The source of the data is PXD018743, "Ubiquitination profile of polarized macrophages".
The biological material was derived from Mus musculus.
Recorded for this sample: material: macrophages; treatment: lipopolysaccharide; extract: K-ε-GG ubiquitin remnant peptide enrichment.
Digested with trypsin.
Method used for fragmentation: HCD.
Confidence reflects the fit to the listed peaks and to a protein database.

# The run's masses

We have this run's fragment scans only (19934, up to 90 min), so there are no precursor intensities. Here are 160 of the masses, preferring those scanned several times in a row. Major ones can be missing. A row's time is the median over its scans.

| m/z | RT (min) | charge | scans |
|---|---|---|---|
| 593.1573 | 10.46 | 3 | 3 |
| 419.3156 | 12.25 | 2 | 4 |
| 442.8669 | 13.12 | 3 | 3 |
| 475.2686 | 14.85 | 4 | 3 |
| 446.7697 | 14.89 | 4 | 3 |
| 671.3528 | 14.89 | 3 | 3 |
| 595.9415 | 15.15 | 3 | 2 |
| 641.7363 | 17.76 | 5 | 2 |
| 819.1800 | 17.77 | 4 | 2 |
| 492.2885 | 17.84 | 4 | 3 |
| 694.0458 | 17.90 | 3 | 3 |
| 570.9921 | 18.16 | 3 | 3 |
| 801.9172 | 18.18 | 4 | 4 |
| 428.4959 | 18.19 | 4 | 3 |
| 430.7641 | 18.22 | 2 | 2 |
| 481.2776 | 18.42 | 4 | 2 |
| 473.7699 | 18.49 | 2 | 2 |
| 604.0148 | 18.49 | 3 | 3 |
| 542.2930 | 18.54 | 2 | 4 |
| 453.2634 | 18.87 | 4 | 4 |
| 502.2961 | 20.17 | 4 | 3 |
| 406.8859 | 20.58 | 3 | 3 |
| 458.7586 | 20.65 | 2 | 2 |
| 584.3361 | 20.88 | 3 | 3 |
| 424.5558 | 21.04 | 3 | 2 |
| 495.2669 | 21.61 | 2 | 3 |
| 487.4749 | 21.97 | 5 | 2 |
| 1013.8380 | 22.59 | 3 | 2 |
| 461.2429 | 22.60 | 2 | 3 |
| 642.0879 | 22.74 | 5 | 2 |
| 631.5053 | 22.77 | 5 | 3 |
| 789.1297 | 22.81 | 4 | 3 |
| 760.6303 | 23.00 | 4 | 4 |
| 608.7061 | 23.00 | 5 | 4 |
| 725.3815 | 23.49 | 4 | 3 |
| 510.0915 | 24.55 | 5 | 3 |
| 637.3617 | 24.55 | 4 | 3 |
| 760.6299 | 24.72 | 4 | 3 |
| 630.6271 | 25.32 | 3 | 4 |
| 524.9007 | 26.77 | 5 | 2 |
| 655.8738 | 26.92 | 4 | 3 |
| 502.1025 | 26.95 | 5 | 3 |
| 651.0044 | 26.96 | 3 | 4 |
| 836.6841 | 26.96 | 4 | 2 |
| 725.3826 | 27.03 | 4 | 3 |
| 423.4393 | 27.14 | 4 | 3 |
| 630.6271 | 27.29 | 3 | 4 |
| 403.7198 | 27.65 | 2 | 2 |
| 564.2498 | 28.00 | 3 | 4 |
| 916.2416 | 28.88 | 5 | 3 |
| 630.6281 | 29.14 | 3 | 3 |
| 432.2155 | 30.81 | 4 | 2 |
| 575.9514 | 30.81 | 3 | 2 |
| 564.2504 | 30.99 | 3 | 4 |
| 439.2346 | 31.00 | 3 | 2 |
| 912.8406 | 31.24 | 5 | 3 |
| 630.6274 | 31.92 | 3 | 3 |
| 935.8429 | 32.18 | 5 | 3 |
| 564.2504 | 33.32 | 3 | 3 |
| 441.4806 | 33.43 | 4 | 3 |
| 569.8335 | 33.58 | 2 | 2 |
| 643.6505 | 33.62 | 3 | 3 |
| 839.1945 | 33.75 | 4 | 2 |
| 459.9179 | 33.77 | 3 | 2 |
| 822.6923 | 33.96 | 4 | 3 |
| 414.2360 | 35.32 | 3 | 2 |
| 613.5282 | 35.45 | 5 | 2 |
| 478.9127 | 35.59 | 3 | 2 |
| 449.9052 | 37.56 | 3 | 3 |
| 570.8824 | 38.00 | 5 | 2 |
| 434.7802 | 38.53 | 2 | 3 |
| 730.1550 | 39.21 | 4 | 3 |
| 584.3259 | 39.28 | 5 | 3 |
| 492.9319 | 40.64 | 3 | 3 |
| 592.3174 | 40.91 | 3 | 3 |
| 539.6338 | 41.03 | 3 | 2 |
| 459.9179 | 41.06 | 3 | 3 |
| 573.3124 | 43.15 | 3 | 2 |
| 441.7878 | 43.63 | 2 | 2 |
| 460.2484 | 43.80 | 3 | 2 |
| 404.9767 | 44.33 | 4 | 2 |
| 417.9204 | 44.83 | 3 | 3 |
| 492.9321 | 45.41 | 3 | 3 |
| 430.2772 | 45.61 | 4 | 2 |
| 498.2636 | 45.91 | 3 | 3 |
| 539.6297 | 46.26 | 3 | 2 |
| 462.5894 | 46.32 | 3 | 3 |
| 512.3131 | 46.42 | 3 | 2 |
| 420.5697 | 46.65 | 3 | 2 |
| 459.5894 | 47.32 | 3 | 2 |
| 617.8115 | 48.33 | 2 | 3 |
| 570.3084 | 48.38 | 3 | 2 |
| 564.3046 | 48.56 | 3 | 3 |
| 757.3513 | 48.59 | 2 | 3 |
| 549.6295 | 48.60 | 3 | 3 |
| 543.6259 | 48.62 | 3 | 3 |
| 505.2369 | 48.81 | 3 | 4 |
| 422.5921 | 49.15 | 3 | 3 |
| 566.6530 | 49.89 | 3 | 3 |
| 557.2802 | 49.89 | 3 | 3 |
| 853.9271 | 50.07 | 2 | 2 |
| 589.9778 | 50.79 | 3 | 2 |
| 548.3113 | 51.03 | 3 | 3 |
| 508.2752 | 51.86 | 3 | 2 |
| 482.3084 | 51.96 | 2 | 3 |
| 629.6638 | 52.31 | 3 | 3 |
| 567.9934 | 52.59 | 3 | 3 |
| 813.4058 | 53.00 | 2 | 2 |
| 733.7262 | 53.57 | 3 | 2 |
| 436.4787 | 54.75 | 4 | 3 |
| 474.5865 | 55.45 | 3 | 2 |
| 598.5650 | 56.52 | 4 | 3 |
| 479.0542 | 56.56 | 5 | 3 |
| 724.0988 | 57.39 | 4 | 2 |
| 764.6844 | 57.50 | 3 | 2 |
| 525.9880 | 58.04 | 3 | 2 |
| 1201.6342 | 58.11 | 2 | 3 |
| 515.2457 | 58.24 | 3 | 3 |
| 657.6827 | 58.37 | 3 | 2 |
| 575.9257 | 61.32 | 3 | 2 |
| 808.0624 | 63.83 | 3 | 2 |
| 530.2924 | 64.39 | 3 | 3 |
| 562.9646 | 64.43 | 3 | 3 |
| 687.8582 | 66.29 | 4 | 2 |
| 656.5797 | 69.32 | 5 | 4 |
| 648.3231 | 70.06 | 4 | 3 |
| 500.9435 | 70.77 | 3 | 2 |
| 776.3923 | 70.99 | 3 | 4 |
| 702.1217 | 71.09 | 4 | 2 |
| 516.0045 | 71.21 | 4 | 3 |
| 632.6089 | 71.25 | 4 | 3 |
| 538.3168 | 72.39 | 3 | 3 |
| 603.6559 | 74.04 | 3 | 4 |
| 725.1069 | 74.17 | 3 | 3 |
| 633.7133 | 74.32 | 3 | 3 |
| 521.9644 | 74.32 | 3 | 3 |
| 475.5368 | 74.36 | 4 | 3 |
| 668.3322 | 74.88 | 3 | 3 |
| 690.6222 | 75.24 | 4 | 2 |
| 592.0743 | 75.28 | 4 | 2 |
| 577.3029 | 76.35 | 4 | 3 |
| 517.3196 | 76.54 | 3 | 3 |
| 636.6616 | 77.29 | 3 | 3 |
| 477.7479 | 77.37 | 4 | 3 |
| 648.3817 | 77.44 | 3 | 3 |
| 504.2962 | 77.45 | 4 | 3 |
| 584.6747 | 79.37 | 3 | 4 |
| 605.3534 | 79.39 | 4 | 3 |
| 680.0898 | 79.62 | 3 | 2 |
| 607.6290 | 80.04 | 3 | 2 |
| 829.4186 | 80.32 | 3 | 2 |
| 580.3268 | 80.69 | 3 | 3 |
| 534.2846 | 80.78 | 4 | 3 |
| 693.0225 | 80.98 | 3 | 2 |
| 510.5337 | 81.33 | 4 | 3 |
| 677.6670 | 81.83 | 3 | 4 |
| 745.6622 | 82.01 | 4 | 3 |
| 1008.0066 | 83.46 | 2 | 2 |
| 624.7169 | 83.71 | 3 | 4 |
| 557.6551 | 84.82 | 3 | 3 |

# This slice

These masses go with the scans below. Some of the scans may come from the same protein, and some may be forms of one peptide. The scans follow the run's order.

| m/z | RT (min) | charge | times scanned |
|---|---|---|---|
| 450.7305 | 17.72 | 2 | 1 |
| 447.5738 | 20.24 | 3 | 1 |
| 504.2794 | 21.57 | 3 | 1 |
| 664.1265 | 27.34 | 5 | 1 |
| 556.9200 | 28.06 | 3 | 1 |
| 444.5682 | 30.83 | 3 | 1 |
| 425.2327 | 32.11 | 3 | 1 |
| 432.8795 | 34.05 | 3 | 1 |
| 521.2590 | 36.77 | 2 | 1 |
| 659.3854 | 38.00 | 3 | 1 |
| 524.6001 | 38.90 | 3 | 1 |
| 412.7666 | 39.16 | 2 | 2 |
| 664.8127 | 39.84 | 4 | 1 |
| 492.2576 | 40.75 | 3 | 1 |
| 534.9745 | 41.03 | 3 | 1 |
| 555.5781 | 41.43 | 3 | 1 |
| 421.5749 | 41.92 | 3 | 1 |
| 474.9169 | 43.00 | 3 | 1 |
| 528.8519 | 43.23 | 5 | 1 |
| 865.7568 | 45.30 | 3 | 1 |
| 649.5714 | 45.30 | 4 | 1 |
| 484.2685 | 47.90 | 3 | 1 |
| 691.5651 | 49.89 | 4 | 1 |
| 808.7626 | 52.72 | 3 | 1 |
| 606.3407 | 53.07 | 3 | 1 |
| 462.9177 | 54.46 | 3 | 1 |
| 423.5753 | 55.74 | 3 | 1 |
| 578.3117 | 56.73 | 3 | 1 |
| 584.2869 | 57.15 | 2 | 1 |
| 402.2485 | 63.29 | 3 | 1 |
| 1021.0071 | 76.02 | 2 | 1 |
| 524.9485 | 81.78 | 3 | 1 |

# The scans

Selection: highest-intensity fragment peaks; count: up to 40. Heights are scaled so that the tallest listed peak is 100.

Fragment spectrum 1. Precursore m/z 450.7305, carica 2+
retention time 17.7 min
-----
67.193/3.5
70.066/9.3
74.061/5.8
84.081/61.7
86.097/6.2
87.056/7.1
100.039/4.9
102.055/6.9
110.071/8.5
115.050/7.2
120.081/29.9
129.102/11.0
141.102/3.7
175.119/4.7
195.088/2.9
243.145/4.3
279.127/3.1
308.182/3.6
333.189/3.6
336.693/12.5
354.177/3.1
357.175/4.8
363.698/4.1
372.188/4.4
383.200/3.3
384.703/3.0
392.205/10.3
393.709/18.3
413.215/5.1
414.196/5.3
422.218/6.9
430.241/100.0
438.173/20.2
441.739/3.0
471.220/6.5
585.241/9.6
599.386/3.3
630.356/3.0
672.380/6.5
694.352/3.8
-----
ID: [+42.0106]-GEK[+114.0429]PGTR
Assignment confidence: confident
Source protein: Beta-arrestin-2 (Arrb2, Q91YI4)
Interpreted peaks: imm P at 70.066; imm T at 74.061; b1 at 100.039; imm E at 102.055; y1 at 175.119; y3 at 333.189; y5²⁺ at 336.693; y6-H2O²⁺ at 392.205; y4-NH3 at 413.215; y4 at 430.241; b3 at 471.220; y5 at 672.380

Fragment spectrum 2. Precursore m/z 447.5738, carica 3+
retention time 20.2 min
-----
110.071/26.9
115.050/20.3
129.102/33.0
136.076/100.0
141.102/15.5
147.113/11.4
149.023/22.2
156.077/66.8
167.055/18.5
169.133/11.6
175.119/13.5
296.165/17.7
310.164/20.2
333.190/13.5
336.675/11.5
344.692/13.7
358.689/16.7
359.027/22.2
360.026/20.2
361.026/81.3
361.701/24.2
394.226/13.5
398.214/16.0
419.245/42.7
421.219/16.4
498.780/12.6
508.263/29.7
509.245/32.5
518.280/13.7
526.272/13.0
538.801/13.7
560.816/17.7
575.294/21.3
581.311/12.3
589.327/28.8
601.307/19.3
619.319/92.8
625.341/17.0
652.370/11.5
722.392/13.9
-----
ID: YTRPTPVQK[+114.0429]H
Assignment confidence: confident
Source protein: ATP-dependent RNA helicase DDX3X (Ddx3x, Q62167) (or a close relative)
Interpreted peaks: imm H at 110.071; imm Y at 136.076; y1 at 156.077; b5²⁺ at 310.164; b6²⁺ at 358.689; y5²⁺ at 361.701; y2 at 398.214; b3 at 421.219; y3-H2O at 508.263; y3-NH3 at 509.245; y3 at 526.272; y8²⁺ at 538.801; y9²⁺ at 589.327; b5-H2O at 601.307; b5 at 619.319; y4 at 625.341; y5 at 722.392

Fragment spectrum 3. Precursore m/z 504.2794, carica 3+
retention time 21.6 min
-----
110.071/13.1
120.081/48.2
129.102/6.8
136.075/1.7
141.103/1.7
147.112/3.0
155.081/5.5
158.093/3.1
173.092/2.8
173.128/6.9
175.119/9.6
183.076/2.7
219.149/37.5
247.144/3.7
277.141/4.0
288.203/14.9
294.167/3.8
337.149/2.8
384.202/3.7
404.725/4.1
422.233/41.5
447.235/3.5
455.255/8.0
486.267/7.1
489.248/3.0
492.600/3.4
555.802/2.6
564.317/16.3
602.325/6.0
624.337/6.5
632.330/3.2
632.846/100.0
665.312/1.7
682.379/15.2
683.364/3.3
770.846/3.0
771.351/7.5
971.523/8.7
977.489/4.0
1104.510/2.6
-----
ID: FVHRPK[+114.0429]SQELR
Assignment confidence: confident
Source protein: ER degradation-enhancing alpha-mannosidase-like protein 1 (Edem1, Q925U4)
Interpreted peaks: imm H at 110.071; imm F at 120.081; y1-NH3 at 158.093; y1 at 175.119; a2 at 219.149; b2 at 247.144; y2 at 288.203; int. HR at 294.167; b3 at 384.202; y9³⁺ at 422.233; y10³⁺ at 455.255; y7²⁺ at 486.267; y8-NH3²⁺ at 555.802; y8²⁺ at 564.317; y9-NH3²⁺ at 624.337; y5 at 632.330; y9²⁺ at 632.846; y10²⁺ at 682.379; y7 at 971.523

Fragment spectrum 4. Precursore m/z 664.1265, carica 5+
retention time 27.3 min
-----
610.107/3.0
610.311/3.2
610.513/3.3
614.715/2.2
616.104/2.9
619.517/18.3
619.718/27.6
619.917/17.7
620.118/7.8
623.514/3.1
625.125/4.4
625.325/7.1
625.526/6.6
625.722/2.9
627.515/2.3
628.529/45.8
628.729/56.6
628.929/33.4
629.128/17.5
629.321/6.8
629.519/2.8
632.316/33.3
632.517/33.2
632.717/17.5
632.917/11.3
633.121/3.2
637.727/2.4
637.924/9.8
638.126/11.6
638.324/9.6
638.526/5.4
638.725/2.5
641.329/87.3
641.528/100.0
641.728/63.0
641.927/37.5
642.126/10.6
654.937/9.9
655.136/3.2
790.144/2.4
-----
ID: unassigned

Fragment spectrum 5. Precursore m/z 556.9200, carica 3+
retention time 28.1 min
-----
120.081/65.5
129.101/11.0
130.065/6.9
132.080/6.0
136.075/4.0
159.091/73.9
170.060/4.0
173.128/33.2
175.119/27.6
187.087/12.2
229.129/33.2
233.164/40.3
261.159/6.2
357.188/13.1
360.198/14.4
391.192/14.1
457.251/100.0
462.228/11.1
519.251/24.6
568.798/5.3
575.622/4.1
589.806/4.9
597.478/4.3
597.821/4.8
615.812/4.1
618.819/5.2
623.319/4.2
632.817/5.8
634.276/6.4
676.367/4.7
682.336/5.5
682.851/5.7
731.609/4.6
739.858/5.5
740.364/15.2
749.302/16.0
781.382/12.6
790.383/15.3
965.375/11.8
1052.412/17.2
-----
ID: FLNK[+114.0429]SSEDDGASER
Assignment confidence: confident
Source protein: E3 ubiquitin-protein ligase AMFR (Amfr, Q9R049)
Interpreted peaks: imm F at 120.081; y1 at 175.119; a2 at 233.164; b2 at 261.159; b3-H2O at 357.188; y3 at 391.192; y4 at 462.228; y5 at 519.251; y6 at 634.276; y7 at 749.302; y9 at 965.375; y10 at 1052.412

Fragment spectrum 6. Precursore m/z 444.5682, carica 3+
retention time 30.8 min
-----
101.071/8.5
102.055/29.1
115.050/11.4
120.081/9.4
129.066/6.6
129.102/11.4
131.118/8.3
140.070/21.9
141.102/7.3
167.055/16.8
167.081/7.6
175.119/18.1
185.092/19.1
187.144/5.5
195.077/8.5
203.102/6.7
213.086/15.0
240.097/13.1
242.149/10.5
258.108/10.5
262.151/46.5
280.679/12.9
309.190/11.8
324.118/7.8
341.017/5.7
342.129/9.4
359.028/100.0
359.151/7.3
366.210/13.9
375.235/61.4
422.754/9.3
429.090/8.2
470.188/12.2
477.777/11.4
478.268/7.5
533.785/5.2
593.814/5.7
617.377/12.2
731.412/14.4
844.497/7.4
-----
ID: ETEQLNK[+114.0429]LSR
Assignment confidence: confident
Source protein: Dedicator of cytokinesis protein 11 (Dock11, A2AF47)
Interpreted peaks: imm Q at 101.071; a1 at 102.055; y1 at 175.119; a2 at 203.102; b2-H2O at 213.086; int. EQ-H2O at 240.097; int. QL at 242.149; int. EQ at 258.108; y2 at 262.151; y4²⁺ at 309.190; b3-H2O at 342.129; y5²⁺ at 366.210; y3 at 375.235; y6²⁺ at 422.754; b4-H2O at 470.188; y7-H2O²⁺ at 477.777; y7-NH3²⁺ at 478.268; y4 at 617.377; y5 at 731.412; y6 at 844.497

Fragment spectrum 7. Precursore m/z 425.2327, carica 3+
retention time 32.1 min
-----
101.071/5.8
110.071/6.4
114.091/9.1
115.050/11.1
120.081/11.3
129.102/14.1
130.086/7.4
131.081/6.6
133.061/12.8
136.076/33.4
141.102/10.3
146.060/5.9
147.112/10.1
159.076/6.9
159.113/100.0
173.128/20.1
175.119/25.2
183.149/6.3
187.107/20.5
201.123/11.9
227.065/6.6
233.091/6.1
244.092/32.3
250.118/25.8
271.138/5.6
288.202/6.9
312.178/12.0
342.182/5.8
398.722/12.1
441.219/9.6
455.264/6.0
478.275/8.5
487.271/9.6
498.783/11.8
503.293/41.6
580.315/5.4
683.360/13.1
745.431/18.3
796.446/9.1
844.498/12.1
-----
ID: SVDQVK[+114.0429]SQLR
Assignment confidence: confident
Source protein: Beta-1,4-glucuronyltransferase 1 (B4gat1, Q8BWP8)
Interpreted peaks: imm Q at 101.071; a2 at 159.113; y1 at 175.119; b2 at 187.107; y2 at 288.202; y4 at 503.293; y5 at 745.431; y6 at 844.498

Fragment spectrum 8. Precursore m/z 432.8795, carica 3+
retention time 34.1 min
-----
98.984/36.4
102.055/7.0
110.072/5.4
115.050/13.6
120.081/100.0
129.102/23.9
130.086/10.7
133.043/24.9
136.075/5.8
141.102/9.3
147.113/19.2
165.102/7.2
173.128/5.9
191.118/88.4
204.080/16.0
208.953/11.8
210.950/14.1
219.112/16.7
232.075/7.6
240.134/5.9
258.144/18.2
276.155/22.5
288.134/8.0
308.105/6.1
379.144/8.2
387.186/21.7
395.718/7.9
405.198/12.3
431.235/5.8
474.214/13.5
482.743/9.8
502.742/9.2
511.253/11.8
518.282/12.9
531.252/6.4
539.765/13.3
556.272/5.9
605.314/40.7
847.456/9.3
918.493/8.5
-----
ID: AFC[+57.0215]AK[+114.0429]SIEEK
Assignment confidence: confident
Source protein: Beta-arrestin-2 (Arrb2, Q91YI4)
Interpreted peaks: imm E at 102.055; imm F at 120.081; y1-H2O at 129.102; y1-NH3 at 130.086; imm C(cam) at 133.043; y1 at 147.113; a2 at 191.118; int. C[+57.0215]A-CO at 204.080; b2 at 219.112; int. C[+57.0215]A at 232.075; y2-H2O at 258.144; y2 at 276.155; int. FC[+57.0215] at 308.105; b3 at 379.144; y3-H2O at 387.186; y3 at 405.198; int. C[+57.0215]AK[+114.0429] at 474.214; y4 at 518.282; y8-NH3²⁺ at 531.252; y8²⁺ at 539.765; y5 at 605.314; y6 at 847.456; y7 at 918.493

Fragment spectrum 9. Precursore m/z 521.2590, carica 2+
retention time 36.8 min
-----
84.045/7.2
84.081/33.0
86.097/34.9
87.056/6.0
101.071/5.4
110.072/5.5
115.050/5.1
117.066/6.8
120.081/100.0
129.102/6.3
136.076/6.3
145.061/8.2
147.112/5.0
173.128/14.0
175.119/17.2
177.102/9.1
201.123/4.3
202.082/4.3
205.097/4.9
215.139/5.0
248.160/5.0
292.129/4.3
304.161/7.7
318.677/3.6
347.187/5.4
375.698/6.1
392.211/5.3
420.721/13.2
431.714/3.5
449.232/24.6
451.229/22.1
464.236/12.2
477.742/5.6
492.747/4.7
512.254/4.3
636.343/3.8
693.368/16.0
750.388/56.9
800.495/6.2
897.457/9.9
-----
ID: SGFGK[+114.0429]FER
Assignment confidence: confident
Source protein: ATP-dependent RNA helicase DDX3X (Ddx3x, Q62167) (or a close relative)
Interpreted peaks: imm E-H2O at 84.045; a2 at 117.066; imm F at 120.081; b2 at 145.061; y1 at 175.119; int. GF-CO at 177.102; int. GF at 205.097; b3 at 292.129; y2 at 304.161; y4²⁺ at 347.187; y5²⁺ at 375.698; y6²⁺ at 449.232; y3 at 451.229; y7²⁺ at 477.742; prec-H2O²⁺ at 512.254; y4 at 693.368; y5 at 750.388; y6 at 897.457

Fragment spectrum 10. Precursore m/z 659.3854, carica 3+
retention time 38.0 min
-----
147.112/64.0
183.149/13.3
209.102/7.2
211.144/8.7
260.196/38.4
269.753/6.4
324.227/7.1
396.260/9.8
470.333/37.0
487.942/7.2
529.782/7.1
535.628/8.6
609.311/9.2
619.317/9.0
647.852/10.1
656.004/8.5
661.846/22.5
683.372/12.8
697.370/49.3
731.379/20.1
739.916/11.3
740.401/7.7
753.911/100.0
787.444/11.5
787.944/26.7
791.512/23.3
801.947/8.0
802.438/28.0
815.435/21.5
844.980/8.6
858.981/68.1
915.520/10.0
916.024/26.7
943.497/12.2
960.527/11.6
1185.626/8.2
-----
ID: YTRPTPVQK[+114.0429]HAIPIIK
Assignment confidence: confident
Source protein: ATP-dependent RNA helicase DDX3X (Ddx3x, Q62167) (or a close relative)
Interpreted peaks: y1 at 147.112; int. IP-CO at 183.149; int. HA at 209.102; int. IP at 211.144; y2 at 260.196; int. IPI at 324.227; y7²⁺ at 396.260; y4 at 470.333; b5 at 619.317; b10²⁺ at 661.846; b11²⁺ at 697.370; b12²⁺ at 753.911; a7 at 787.444; y7 at 791.512; b13²⁺ at 802.438; b7 at 815.435; b14²⁺ at 858.981; b15²⁺ at 915.520; b8 at 943.497; b9 at 1185.626

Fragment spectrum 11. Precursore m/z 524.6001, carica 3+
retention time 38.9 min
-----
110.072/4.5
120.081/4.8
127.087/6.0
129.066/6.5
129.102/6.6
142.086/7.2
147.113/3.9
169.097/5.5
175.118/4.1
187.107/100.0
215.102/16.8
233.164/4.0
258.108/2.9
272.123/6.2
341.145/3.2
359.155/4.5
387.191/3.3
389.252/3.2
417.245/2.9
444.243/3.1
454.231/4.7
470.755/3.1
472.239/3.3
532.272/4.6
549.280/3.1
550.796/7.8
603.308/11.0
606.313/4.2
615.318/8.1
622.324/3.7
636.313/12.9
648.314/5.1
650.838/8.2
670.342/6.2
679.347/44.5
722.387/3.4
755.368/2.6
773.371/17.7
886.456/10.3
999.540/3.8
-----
ID: DVGAETLLHSC[+57.0215]K[+114.0429]K
Assignment confidence: confident
Source protein: Cytosolic non-specific dipeptidase (Cndp2, Q9D1A2)
Interpreted peaks: imm H at 110.072; int. GA at 129.066; y1-H2O at 129.102; y1 at 147.113; a2 at 187.107; b2 at 215.102; int. GAE at 258.108; b3 at 272.123; int. GAET at 359.155; y5²⁺ at 387.191; y2 at 389.252; y3 at 549.280; y8²⁺ at 550.796; y9-H2O²⁺ at 606.313; y9²⁺ at 615.318; y4 at 636.313; y10²⁺ at 650.838; y11-H2O²⁺ at 670.342; y11²⁺ at 679.347; y5 at 773.371; y6 at 886.456; y7 at 999.540

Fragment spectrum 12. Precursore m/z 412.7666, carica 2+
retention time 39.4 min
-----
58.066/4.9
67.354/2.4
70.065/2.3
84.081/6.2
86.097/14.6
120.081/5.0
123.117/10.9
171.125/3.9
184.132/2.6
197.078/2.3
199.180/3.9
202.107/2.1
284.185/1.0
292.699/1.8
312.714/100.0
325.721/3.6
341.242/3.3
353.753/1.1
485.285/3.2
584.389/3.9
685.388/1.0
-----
ID: no peptide assigned

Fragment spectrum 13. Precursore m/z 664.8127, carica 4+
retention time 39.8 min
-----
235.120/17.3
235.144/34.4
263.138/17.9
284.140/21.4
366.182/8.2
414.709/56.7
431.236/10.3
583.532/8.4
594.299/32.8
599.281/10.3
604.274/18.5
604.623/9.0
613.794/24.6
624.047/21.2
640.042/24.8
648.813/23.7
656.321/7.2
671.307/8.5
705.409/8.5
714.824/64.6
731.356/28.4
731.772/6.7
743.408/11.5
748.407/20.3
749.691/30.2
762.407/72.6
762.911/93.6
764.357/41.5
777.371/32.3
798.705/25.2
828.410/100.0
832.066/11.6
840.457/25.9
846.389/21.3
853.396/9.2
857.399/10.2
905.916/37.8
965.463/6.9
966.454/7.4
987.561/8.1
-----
ID: VYM[+15.9949]GHGGKPWVSDFNHPHYQAGR
Assignment confidence: confident
Source protein: Cytosolic non-specific dipeptidase (Cndp2, Q9D1A2)
Interpreted peaks: int. HP at 235.120; a2 at 235.144; b2 at 263.138; int. PW at 284.140; y6²⁺ at 366.182; y7²⁺ at 414.709; y4 at 431.236; y5 at 594.299; y21⁴⁺ at 599.281; y10²⁺ at 613.794; y22⁴⁺ at 640.042; prec-CH4SO⁴⁺ at 648.813; y11²⁺ at 671.307; y12²⁺ at 714.824; y6 at 731.356; y20³⁺ at 749.691; y13²⁺ at 764.357; y21³⁺ at 798.705; y7 at 828.410; b8 at 846.389; y14²⁺ at 857.399; y15²⁺ at 905.916; y8 at 965.463

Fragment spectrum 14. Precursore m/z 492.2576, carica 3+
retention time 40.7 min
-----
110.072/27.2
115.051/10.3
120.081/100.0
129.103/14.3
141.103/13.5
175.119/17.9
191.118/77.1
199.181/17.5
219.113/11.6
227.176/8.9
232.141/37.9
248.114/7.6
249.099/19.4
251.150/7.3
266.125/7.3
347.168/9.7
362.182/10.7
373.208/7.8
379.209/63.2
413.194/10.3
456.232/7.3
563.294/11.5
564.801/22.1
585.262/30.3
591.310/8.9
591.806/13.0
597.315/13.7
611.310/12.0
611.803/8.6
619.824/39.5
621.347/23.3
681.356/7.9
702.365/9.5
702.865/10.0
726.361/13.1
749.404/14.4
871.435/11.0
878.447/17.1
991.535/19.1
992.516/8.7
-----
ID: AFQHLEQK[+114.0429]FGR
Assignment confidence: confident
Source protein: Testis-specific Y-encoded-like protein 1 (Tspyl1, O88852)
Interpreted peaks: imm H at 110.072; imm F at 120.081; y1 at 175.119; a2 at 191.118; b2 at 219.113; y2 at 232.141; int. HL at 251.150; int. QH at 266.125; b3 at 347.168; y3-NH3 at 362.182; y3 at 379.209; int. FQH at 413.194; y8²⁺ at 564.801; b5 at 597.315; y9-H2O²⁺ at 619.824; y4 at 621.347; y10²⁺ at 702.365; y10²⁺ M+1 at 702.865; b6 at 726.361; y5 at 749.404; y6 at 878.447; y7 at 991.535

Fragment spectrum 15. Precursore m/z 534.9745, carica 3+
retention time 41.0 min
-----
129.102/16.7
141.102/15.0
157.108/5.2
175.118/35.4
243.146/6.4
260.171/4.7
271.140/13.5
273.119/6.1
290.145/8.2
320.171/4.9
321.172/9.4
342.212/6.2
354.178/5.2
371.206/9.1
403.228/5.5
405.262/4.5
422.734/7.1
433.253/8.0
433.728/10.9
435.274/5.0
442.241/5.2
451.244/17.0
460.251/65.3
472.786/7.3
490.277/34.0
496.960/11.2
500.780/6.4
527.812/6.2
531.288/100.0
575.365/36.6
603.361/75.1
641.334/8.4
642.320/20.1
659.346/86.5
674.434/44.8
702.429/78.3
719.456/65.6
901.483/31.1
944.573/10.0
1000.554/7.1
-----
ID: RYIGIVK[+114.0429]QAGLDR
Assignment confidence: confident
Source protein: Heterogeneous nuclear ribonucleoprotein F (Hnrnpf, Q9Z2X1)
Interpreted peaks: y1-H2O at 157.108; y1 at 175.118; y2-NH3 at 273.119; y2 at 290.145; b2 at 320.171; y6-H2O²⁺ at 321.172; int. VK[+114.0429] at 342.212; int. K[+114.0429]Q at 371.206; y3 at 403.228; a3 at 405.262; b3 at 433.253; y4-H2O at 442.241; y7²⁺ at 451.244; y4 at 460.251; b7²⁺ at 472.786; b4 at 490.277; y8²⁺ at 500.780; b8-H2O²⁺ at 527.812; y5 at 531.288; a5 at 575.365; b5 at 603.361; y6-H2O at 641.334; y6-NH3 at 642.320; y6 at 659.346; a6 at 674.434; b6 at 702.429; y7 at 901.483; b7 at 944.573; y8 at 1000.554

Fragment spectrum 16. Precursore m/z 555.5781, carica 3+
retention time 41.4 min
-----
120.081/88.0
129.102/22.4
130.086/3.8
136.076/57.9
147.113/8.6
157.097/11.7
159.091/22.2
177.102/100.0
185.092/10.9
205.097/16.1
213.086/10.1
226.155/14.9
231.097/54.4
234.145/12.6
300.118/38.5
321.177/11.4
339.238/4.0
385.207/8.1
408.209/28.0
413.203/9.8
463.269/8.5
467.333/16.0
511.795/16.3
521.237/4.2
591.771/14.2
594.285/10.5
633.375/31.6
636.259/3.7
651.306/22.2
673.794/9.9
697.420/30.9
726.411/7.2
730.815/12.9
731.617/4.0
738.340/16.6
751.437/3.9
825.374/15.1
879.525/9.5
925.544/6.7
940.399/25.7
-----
ID: GFYDK[+114.0429]DSSGWSSSK
Assignment confidence: confident
Source protein: ATP-dependent RNA helicase DDX3X (Ddx3x, Q62167)
Interpreted peaks: imm F at 120.081; y1-H2O at 129.102; y1-NH3 at 130.086; imm Y at 136.076; y1 at 147.113; imm W at 159.091; a2 at 177.102; b2 at 205.097; y2 at 234.145; y3 at 321.177; y4 at 408.209; int. YDK[+114.0429] at 521.237; y10²⁺ at 591.771; y5 at 594.285; int. YDK[+114.0429]D at 636.259; y6 at 651.306; y12²⁺ at 730.815; y7 at 738.340; y8 at 825.374; y9 at 940.399

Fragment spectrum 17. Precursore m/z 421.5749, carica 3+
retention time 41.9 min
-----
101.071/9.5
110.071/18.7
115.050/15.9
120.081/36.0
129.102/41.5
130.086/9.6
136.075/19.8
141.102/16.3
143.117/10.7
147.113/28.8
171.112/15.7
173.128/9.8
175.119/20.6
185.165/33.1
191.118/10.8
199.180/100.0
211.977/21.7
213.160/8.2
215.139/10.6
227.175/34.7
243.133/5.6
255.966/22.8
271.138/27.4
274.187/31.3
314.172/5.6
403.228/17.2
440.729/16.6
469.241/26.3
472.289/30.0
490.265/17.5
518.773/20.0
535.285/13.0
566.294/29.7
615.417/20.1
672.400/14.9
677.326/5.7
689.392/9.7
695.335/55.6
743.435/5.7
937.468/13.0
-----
ID: LIVK[+114.0429]EYEVR
Assignment confidence: confident
Source protein: Testis-specific Y-encoded-like protein 1 (Tspyl1, O88852)
Interpreted peaks: imm Y at 136.075; y1 at 175.119; int. IV-CO at 185.165; a2 at 199.180; int. IV at 213.160; b2 at 227.175; y2 at 274.187; y3 at 403.228; y6²⁺ at 469.241; y7²⁺ at 518.773; y4 at 566.294; y5-H2O at 677.326; y5 at 695.335; y6 at 937.468

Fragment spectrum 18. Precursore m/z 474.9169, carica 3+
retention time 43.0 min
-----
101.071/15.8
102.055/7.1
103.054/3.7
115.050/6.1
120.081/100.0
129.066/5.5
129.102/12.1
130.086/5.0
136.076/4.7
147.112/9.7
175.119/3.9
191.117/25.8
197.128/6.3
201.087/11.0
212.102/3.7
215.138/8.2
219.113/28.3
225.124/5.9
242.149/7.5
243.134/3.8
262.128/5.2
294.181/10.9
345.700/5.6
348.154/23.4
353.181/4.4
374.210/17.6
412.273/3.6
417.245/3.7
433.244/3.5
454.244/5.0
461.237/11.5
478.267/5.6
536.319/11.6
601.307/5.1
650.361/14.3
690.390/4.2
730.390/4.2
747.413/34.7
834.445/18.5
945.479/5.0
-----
ID: FAELQSPNK[+114.0429]FK
Assignment confidence: confident
Source protein: Cytosolic non-specific dipeptidase (Cndp2, Q9D1A2)
Interpreted peaks: imm Q at 101.071; imm E at 102.055; imm F at 120.081; y1-H2O at 129.102; y1-NH3 at 130.086; y1 at 147.112; a2 at 191.117; int. AE at 201.087; int. PN at 212.102; int. EL-CO at 215.138; b2 at 219.113; int. EL-H2O at 225.124; int. LQ at 242.149; int. EL at 243.134; y2 at 294.181; b3 at 348.154; y5²⁺ at 374.210; a4 at 433.244; int. PNK[+114.0429] at 454.244; b4 at 461.237; y3 at 536.319; int. PNK[+114.0429]F at 601.307; y4 at 650.361; y5-NH3 at 730.390; y5 at 747.413; y6 at 834.445; y7-NH3 at 945.479

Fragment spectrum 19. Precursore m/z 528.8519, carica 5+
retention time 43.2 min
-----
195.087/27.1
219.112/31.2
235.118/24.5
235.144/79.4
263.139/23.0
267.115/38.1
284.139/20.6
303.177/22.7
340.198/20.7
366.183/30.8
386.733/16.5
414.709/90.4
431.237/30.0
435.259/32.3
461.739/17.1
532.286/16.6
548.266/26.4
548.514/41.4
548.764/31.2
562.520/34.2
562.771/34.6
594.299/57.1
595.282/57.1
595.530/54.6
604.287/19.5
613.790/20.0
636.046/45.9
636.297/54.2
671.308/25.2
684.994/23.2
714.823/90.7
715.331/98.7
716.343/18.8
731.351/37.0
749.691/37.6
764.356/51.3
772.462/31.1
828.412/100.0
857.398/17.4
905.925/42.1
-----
Compared with scan 13, this peptide measures about 16.00 Da lighter. The peaks in common include that scan's y7²⁺, y10²⁺, y11²⁺, y12²⁺, y13²⁺, y14²⁺, y15²⁺ and y20³⁺.
ID: VYMGHGGKPWVSDFNHPHYQAGR
Assignment confidence: confident
Source protein: Cytosolic non-specific dipeptidase (Cndp2, Q9D1A2)
Interpreted peaks: int. GH at 195.087; int. HP at 235.118; a2 at 235.144; b2 at 263.139; int. PW at 284.139; y3 at 303.177; int. GGKP at 340.198; y6²⁺ at 366.183; y7²⁺ at 414.709; y4 at 431.237; b10-H2O²⁺ at 548.266; b10-H2O²⁺ M+1 at 548.764; y5 at 594.299; y15³⁺ at 604.287; y10²⁺ at 613.790; y11²⁺ at 671.308; y18³⁺ at 684.994; y12²⁺ at 714.823; y12²⁺ M+1 at 715.331; y6 at 731.351; y20³⁺ at 749.691; y13²⁺ at 764.356; y7 at 828.412; y14²⁺ at 857.398; y15²⁺ at 905.925

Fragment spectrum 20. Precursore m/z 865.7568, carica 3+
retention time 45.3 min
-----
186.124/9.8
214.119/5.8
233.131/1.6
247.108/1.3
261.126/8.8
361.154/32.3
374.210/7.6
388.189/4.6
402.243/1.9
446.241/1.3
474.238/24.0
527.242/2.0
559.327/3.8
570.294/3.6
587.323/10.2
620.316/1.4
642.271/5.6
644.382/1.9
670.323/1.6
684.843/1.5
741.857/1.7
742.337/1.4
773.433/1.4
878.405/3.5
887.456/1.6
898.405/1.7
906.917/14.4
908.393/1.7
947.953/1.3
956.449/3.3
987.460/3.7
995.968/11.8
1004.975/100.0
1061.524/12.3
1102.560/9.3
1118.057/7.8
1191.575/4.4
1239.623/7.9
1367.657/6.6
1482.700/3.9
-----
ID: NVM[+15.9949]LLPVGSADDGAHSQNEK[+114.0429]LNR
Assignment confidence: confident
Source protein: Cytosolic non-specific dipeptidase (Cndp2, Q9D1A2)
Interpreted peaks: a2 at 186.124; b2 at 214.119; int. M[+15.9949]L-CO at 233.131; int. M[+15.9949]L at 261.126; b3 at 361.154; int. M[+15.9949]LL at 374.210; y3 at 402.243; a4 at 446.241; b4 at 474.238; int. PVGSAD at 527.242; a5 at 559.327; b5-NH3 at 570.294; b5 at 587.323; y9²⁺ at 620.316; y4 at 644.382; y12²⁺ at 741.857; y5 at 773.433; y15²⁺ at 878.405; y16-NH3²⁺ at 898.405; y16²⁺ at 906.917; y17²⁺ at 956.449; y18-H2O²⁺ at 995.968; y18²⁺ at 1004.975; y19²⁺ at 1061.524; y8 at 1102.560; y20²⁺ at 1118.057; y21²⁺ at 1191.575; y9 at 1239.623; y12 at 1482.700

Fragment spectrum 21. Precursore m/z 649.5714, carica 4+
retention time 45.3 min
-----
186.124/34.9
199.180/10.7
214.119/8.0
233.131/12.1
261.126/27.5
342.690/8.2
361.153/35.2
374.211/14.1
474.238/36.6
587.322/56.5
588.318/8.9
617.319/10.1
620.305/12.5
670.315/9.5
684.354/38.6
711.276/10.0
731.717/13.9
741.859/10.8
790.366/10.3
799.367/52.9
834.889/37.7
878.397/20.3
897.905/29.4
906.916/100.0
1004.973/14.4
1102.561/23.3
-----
Same neutral mass as scan 20, at another charge and at about the same time. Shared peaks include scan 20's b4, b5, y8, y9²⁺, y12²⁺, y15²⁺, y16²⁺ and y18²⁺.
ID: NVM[+15.9949]LLPVGSADDGAHSQNEK[+114.0429]LNR
Assignment confidence: confident
Source protein: Cytosolic non-specific dipeptidase (Cndp2, Q9D1A2)
Interpreted peaks: a2 at 186.124; b2 at 214.119; int. M[+15.9949]L-CO at 233.131; int. M[+15.9949]L at 261.126; b3 at 361.153; int. M[+15.9949]LL at 374.211; b4 at 474.238; b5 at 587.322; y9²⁺ at 620.305; y18³⁺ at 670.315; y11²⁺ at 684.354; y12²⁺ at 741.859; y13-H2O²⁺ at 790.366; y13²⁺ at 799.367; y14²⁺ at 834.889; y15²⁺ at 878.397; y16-H2O²⁺ at 897.905; y16²⁺ at 906.916; y18²⁺ at 1004.973; y8 at 1102.561

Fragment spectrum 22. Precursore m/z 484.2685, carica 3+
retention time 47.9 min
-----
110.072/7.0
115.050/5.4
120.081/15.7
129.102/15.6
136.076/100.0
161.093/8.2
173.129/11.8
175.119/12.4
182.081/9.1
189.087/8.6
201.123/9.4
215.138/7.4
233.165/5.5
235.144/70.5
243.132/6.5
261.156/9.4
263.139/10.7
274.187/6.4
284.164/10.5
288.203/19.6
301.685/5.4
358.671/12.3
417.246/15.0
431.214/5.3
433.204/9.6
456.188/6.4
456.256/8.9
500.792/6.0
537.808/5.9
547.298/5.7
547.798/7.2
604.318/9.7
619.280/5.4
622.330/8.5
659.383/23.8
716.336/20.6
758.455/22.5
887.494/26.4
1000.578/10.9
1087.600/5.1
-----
ID: YVTSLEVK[+114.0429]ELR
Assignment confidence: confident
Source protein: Testis-specific Y-encoded-like protein 1 (Tspyl1, O88852)
Interpreted peaks: imm Y at 136.076; int. TS-CO at 161.093; int. VT-CO at 173.129; y1 at 175.119; int. TS at 189.087; int. VT at 201.123; int. LE-CO at 215.138; a2 at 235.144; int. LE at 243.132; b2 at 263.139; y2 at 288.203; y3 at 417.246; int. TSLE at 431.214; b4-H2O at 433.204; y7²⁺ at 500.792; y4 at 659.383; y5 at 758.455; y6 at 887.494; y7 at 1000.578

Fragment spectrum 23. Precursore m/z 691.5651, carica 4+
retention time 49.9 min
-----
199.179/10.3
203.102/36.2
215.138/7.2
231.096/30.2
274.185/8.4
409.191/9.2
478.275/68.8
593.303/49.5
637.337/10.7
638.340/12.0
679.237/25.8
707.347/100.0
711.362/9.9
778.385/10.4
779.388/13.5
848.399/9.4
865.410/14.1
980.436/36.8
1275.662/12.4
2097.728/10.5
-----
ID: TEM[+15.9949]DWVLK[+114.0429]HSGPNSADSANDGFVR
Assignment confidence: probable
Source protein: Heterogeneous nuclear ribonucleoprotein F (Hnrnpf, Q9Z2X1)
Interpreted peaks: a2 at 203.102; b2 at 231.096; y2 at 274.185; y4 at 478.275; y5 at 593.303; b5 at 679.237; y6 at 707.347; y7 at 778.385; y8 at 865.410; y9 at 980.436

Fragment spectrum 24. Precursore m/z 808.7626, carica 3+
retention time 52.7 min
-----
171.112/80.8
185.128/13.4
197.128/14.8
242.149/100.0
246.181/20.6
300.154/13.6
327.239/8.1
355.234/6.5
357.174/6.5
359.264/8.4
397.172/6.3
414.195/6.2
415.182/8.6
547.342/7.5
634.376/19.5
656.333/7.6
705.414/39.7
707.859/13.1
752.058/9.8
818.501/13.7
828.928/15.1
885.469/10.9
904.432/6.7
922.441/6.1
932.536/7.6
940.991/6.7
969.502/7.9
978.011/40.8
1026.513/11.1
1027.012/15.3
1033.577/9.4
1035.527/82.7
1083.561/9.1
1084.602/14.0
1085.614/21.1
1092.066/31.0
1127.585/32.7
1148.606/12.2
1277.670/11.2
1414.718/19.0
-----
ID: GLALDGQLK[+114.0429]HEDTNLASSTIVK
Assignment confidence: confident
Source protein: Beta-arrestin-2 (Arrb2, Q91YI4)
Interpreted peaks: b2 at 171.112; int. LA at 185.128; b3 at 242.149; y2 at 246.181; int. ALD at 300.154; a4 at 327.239; b4 at 355.234; int. ALDG at 357.174; y3 at 359.264; int. LDGQ at 414.195; y5 at 547.342; y6 at 634.376; y7 at 705.414; y13²⁺ at 707.859; y20³⁺ at 752.058; y8 at 818.501; y14²⁺ at 828.928; y15²⁺ at 885.469; y9 at 932.536; y16-NH3²⁺ at 940.991; y17-NH3²⁺ at 969.502; y17²⁺ at 978.011; y18-H2O²⁺ at 1026.513; y18-NH3²⁺ at 1027.012; y10 at 1033.577; y18²⁺ at 1035.527; y19-NH3²⁺ at 1083.561; y19²⁺ at 1092.066; y20²⁺ at 1127.585; y11 at 1148.606; y12 at 1277.670; y13 at 1414.718

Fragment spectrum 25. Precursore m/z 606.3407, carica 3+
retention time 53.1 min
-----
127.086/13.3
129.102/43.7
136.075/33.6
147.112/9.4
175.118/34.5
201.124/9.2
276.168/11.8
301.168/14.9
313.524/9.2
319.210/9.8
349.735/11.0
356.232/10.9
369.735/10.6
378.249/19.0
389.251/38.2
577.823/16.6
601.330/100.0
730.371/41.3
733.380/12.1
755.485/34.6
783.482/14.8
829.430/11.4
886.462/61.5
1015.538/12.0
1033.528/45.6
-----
ID: RALK[+114.0429]TVFGVEPDLTR picked at isotope +1
Assignment confidence: confident
Source protein: Cytosolic non-specific dipeptidase (Cndp2, Q9D1A2)
Interpreted peaks: y1 at 175.118; int. TV at 201.124; y2 at 276.168; y5²⁺ at 301.168; y3 at 389.251; y5 at 601.330; y6 at 730.371; a6 at 755.485; b6 at 783.482; y8 at 886.462; y9 at 1033.528

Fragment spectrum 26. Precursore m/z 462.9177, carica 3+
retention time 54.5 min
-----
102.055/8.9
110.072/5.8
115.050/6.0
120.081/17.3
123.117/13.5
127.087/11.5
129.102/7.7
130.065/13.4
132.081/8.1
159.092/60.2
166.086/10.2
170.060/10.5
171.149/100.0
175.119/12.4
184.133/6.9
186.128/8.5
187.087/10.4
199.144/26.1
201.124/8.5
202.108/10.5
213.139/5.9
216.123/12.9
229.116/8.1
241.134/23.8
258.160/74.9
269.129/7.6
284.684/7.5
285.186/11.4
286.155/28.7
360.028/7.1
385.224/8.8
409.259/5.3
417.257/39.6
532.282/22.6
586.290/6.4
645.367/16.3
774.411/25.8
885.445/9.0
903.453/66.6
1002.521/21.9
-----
ID: VVWVEEIDK[+114.0429]R
Assignment confidence: possible
Next best: VVWVEELDK[+114.0429]R (possible)
The I/L forms fit the peaks equally well.
Source protein: ATP-dependent RNA helicase DDX3X (Ddx3x, Q62167) (or a close relative)
Interpreted peaks (best match): imm E at 102.055; imm W at 159.092; a2 at 171.149; y1 at 175.119; b2 at 199.144; int. VE-CO at 201.124; int. VE at 229.116; int. VW-CO at 258.160; int. VW at 286.155; b3 at 385.224; y2 at 417.257; y3 at 532.282; y8-NH3²⁺ at 586.290; y4 at 645.367; y5 at 774.411; y6-H2O at 885.445; y6 at 903.453; y7 at 1002.521

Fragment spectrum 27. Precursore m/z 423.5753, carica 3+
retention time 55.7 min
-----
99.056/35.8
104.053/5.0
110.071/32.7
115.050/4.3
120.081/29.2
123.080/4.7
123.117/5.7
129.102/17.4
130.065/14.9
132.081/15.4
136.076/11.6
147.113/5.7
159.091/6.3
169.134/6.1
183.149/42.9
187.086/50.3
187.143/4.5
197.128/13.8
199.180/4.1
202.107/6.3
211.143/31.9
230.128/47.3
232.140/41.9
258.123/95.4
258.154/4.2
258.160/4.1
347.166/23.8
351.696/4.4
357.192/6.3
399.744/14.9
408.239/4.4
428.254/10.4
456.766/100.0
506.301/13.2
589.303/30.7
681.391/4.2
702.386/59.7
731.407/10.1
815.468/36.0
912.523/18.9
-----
ID: AWVPLLK[+114.0429]DGR
Assignment confidence: confident
Source protein: Dedicator of cytokinesis protein 11 (Dock11, A2AF47)
Interpreted peaks: imm W at 159.091; int. VP-CO at 169.134; int. PL-CO at 183.149; int. VP at 197.128; int. PL at 211.143; a2 at 230.128; y2 at 232.140; b2 at 258.123; y3 at 347.166; y5²⁺ at 351.696; b3 at 357.192; y6²⁺ at 408.239; y7²⁺ at 456.766; y8²⁺ at 506.301; y4 at 589.303; int. PLLK[+114.0429]D at 681.391; y5 at 702.386; y6 at 815.468; y7 at 912.523

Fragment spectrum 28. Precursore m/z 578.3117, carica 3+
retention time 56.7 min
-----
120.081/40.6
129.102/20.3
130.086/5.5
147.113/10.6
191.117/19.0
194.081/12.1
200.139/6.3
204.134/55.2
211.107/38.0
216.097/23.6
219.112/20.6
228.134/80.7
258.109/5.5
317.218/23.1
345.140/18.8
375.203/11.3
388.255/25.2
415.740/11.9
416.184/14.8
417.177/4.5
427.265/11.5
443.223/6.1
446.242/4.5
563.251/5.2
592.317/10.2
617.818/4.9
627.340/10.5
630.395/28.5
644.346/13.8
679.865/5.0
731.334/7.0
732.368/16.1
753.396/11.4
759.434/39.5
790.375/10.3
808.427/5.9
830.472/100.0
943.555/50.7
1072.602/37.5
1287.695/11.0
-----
ID: VQFASQELAEK[+114.0429]ALGK
Assignment confidence: confident
Source protein: Heterogeneous nuclear ribonucleoprotein F (Hnrnpf, Q9Z2X1)
Interpreted peaks: imm F at 120.081; y1-H2O at 129.102; y1-NH3 at 130.086; y1 at 147.113; int. FA-CO at 191.117; a2 at 200.139; y2 at 204.134; b2-NH3 at 211.107; int. SQ at 216.097; int. FA at 219.112; b2 at 228.134; int. QE at 258.109; y3 at 317.218; int. SQE at 345.140; b3 at 375.203; y4 at 388.255; y7²⁺ at 415.740; int. K[+114.0429]AL at 427.265; int. AEK[+114.0429] at 443.223; b4 at 446.242; y10-NH3²⁺ at 592.317; y5 at 630.395; y11²⁺ at 644.346; y12²⁺ at 679.865; y13²⁺ at 753.396; y6 at 759.434; b7 at 790.375; y14-H2O²⁺ at 808.427; y7 at 830.472; y8 at 943.555; y9 at 1072.602; y11 at 1287.695

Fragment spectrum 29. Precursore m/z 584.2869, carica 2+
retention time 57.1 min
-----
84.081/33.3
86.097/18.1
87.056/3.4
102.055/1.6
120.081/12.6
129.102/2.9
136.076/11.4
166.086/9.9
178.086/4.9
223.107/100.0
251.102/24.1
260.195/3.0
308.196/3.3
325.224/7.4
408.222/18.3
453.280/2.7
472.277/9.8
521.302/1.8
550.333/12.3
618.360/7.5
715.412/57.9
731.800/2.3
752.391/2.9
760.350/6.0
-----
ID: SYSDPPLK[+114.0429]F
Assignment confidence: confident
Source protein: Heterogeneous nuclear ribonucleoprotein F (Hnrnpf, Q9Z2X1)
Interpreted peaks: imm L/I at 86.097; imm F at 120.081; imm Y at 136.076; y1 at 166.086; a2 at 223.107; b2 at 251.102; int. PPL at 308.196; y2 at 408.222; int. PLK[+114.0429] at 453.280; y3 at 521.302; int. PPLK[+114.0429] at 550.333; y4 at 618.360; y5 at 715.412; b7 at 760.350

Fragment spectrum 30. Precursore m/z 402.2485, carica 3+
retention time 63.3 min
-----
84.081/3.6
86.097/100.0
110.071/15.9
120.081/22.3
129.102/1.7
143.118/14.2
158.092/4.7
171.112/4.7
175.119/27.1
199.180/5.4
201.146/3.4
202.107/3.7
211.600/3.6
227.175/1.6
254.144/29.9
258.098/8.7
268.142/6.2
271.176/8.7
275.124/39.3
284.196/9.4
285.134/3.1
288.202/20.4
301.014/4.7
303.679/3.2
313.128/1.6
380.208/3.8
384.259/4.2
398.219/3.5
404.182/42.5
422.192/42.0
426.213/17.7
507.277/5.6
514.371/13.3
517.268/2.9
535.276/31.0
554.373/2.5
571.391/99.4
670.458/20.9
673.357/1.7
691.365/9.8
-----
ID: HHFLVGLLLR
Assignment confidence: confident
Source protein: Dedicator of cytokinesis protein 11 (Dock11, A2AF47)
Interpreted peaks: imm L/I at 86.097; imm H at 110.071; imm F at 120.081; int. GL-CO at 143.118; y1-NH3 at 158.092; int. GL at 171.112; y1 at 175.119; int. LL-CO at 199.180; y3²⁺ at 201.146; b3²⁺ at 211.600; int. LL at 227.175; b4²⁺ at 268.142; y2-NH3 at 271.176; b2 at 275.124; int. GLL at 284.196; int. HF at 285.134; y2 at 288.202; y3-NH3 at 384.259; int. HFL at 398.219; b3-H2O at 404.182; b3 at 422.192; y4 at 514.371; b4-H2O at 517.268; b4 at 535.276; y5 at 571.391; y6 at 670.458; b6-H2O at 673.357; b6 at 691.365

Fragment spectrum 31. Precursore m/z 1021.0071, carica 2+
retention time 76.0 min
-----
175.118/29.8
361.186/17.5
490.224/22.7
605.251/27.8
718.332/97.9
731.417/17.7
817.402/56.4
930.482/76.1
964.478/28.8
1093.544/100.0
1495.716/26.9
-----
ID: IGLDFC[+57.0215]K[+114.0429]YLVLDEADR
Assignment confidence: confident
Source protein: ATP-dependent RNA helicase DDX3X (Ddx3x, Q62167) (or a close relative)
Interpreted peaks: y1 at 175.118; y3 at 361.186; y4 at 490.224; y5 at 605.251; y6 at 718.332; y7 at 817.402; y8 at 930.482; y9 at 1093.544; y11 at 1495.716

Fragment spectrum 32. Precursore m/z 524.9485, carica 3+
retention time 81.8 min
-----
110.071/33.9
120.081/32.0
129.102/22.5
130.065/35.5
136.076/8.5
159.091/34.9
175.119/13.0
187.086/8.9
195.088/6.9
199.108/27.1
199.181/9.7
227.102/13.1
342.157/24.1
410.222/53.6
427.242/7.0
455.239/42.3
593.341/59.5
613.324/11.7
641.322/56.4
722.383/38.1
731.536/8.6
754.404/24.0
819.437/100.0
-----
ID: HGFLWLPEGFTLR
Assignment confidence: confident
Source protein: Neurogenic locus notch homolog protein 2 (Notch2, O35516)
Interpreted peaks: imm H at 110.071; imm F at 120.081; imm W at 159.091; y1 at 175.119; b2 at 195.088; int. PE-CO at 199.108; int. PE at 227.102; b3 at 342.157; y7²⁺ at 410.222; a4 at 427.242; b4 at 455.239; y5 at 593.341; a5 at 613.324; b5 at 641.322; y6 at 722.383; b6 at 754.404; y7 at 819.437

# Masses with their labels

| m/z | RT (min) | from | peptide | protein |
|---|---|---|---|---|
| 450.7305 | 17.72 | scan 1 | [+42.0106]-GEK[+114.0429]PGTR | Arrb2 |
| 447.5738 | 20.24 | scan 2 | YTRPTPVQK[+114.0429]H | Ddx3x (or a close relative) |
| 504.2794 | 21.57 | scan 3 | FVHRPK[+114.0429]SQELR | Edem1 |
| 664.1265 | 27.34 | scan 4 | unknown | - |
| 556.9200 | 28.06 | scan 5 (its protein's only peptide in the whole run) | FLNK[+114.0429]SSEDDGASER | Amfr (rests on one peptide) |
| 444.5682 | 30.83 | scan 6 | ETEQLNK[+114.0429]LSR | Dock11 |
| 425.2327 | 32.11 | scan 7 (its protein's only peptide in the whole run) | SVDQVK[+114.0429]SQLR | B4gat1 (rests on one peptide) |
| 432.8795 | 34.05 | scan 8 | AFC[+57.0215]AK[+114.0429]SIEEK | Arrb2 |
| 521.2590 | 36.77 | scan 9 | SGFGK[+114.0429]FER | Ddx3x (or a close relative) |
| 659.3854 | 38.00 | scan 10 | YTRPTPVQK[+114.0429]HAIPIIK | Ddx3x (or a close relative) |
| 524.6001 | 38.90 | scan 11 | DVGAETLLHSC[+57.0215]K[+114.0429]K | Cndp2 |
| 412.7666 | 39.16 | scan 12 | unknown | - |
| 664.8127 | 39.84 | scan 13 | VYM[+15.9949]GHGGKPWVSDFNHPHYQAGR | Cndp2 |
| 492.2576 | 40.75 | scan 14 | AFQHLEQK[+114.0429]FGR | Tspyl1 |
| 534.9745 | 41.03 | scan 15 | RYIGIVK[+114.0429]QAGLDR | Hnrnpf |
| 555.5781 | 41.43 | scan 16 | GFYDK[+114.0429]DSSGWSSSK | Ddx3x |
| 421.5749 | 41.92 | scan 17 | LIVK[+114.0429]EYEVR | Tspyl1 |
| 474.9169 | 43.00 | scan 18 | FAELQSPNK[+114.0429]FK | Cndp2 |
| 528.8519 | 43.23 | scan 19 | VYMGHGGKPWVSDFNHPHYQAGR | Cndp2 |
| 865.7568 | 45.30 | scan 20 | NVM[+15.9949]LLPVGSADDGAHSQNEK[+114.0429]LNR | Cndp2 |
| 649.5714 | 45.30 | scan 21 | NVM[+15.9949]LLPVGSADDGAHSQNEK[+114.0429]LNR | Cndp2 |
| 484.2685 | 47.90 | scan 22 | YVTSLEVK[+114.0429]ELR | Tspyl1 |
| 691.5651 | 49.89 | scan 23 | TEM[+15.9949]DWVLK[+114.0429]HSGPNSADSANDGFVR | Hnrnpf |
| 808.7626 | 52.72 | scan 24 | GLALDGQLK[+114.0429]HEDTNLASSTIVK | Arrb2 |
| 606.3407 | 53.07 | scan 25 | RALK[+114.0429]TVFGVEPDLTR picked at isotope +1 | Cndp2 |
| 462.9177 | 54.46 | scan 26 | VVWVEEIDK[+114.0429]R (I or L uncertain) | Ddx3x (or a close relative) |
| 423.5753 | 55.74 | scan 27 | AWVPLLK[+114.0429]DGR | Dock11 |
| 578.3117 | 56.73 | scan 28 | VQFASQELAEK[+114.0429]ALGK | Hnrnpf |
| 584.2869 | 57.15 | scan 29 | SYSDPPLK[+114.0429]F | Hnrnpf |
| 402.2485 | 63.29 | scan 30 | HHFLVGLLLR | Dock11 |
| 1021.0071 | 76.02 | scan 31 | IGLDFC[+57.0215]K[+114.0429]YLVLDEADR | Ddx3x (or a close relative) |
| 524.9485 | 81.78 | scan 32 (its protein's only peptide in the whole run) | HGFLWLPEGFTLR | Notch2 (rests on one peptide) |

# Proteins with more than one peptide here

- Scans 1, 8 and 24: 3 peptides of Beta-arrestin-2 (Arrb2, Q91YI4). These scans cover residues 2-8, 149-158 and 288-309 of its 410 residues.
- Scans 2, 9, 10, 16, 26 and 31: 6 peptides of ATP-dependent RNA helicase DDX3X (Ddx3x, Q62167). These scans cover residues 51-64, 114-121, 200-215, 336-351 and 419-428 of its 662 residues. 5 of the peptides could also come from a close relative.
- Scans 6, 27 and 30: 3 peptides of Dedicator of cytokinesis protein 11 (Dock11, A2AF47). These scans cover residues 321-330, 758-767 and 1112-1121 of its 2073 residues.
- Scans 11, 13, 18, 19, 20, 21 and 25: 5 peptides of Cytosolic non-specific dipeptidase (Cndp2, Q9D1A2). These scans cover residues 290-302, 365-413 and 431-453 of its 475 residues.
- Scans 14, 17 and 22: 3 peptides of Testis-specific Y-encoded-like protein 1 (Tspyl1, O88852). These scans cover residues 191-201, 245-255 and 277-285 of its 379 residues.
- Scans 15, 23, 28 and 29: 4 peptides of Heterogeneous nuclear ribonucleoprotein F (Hnrnpf, Q9Z2X1). These scans cover residues 91-114, 157-171, 193-201 and 218-230 of its 415 residues.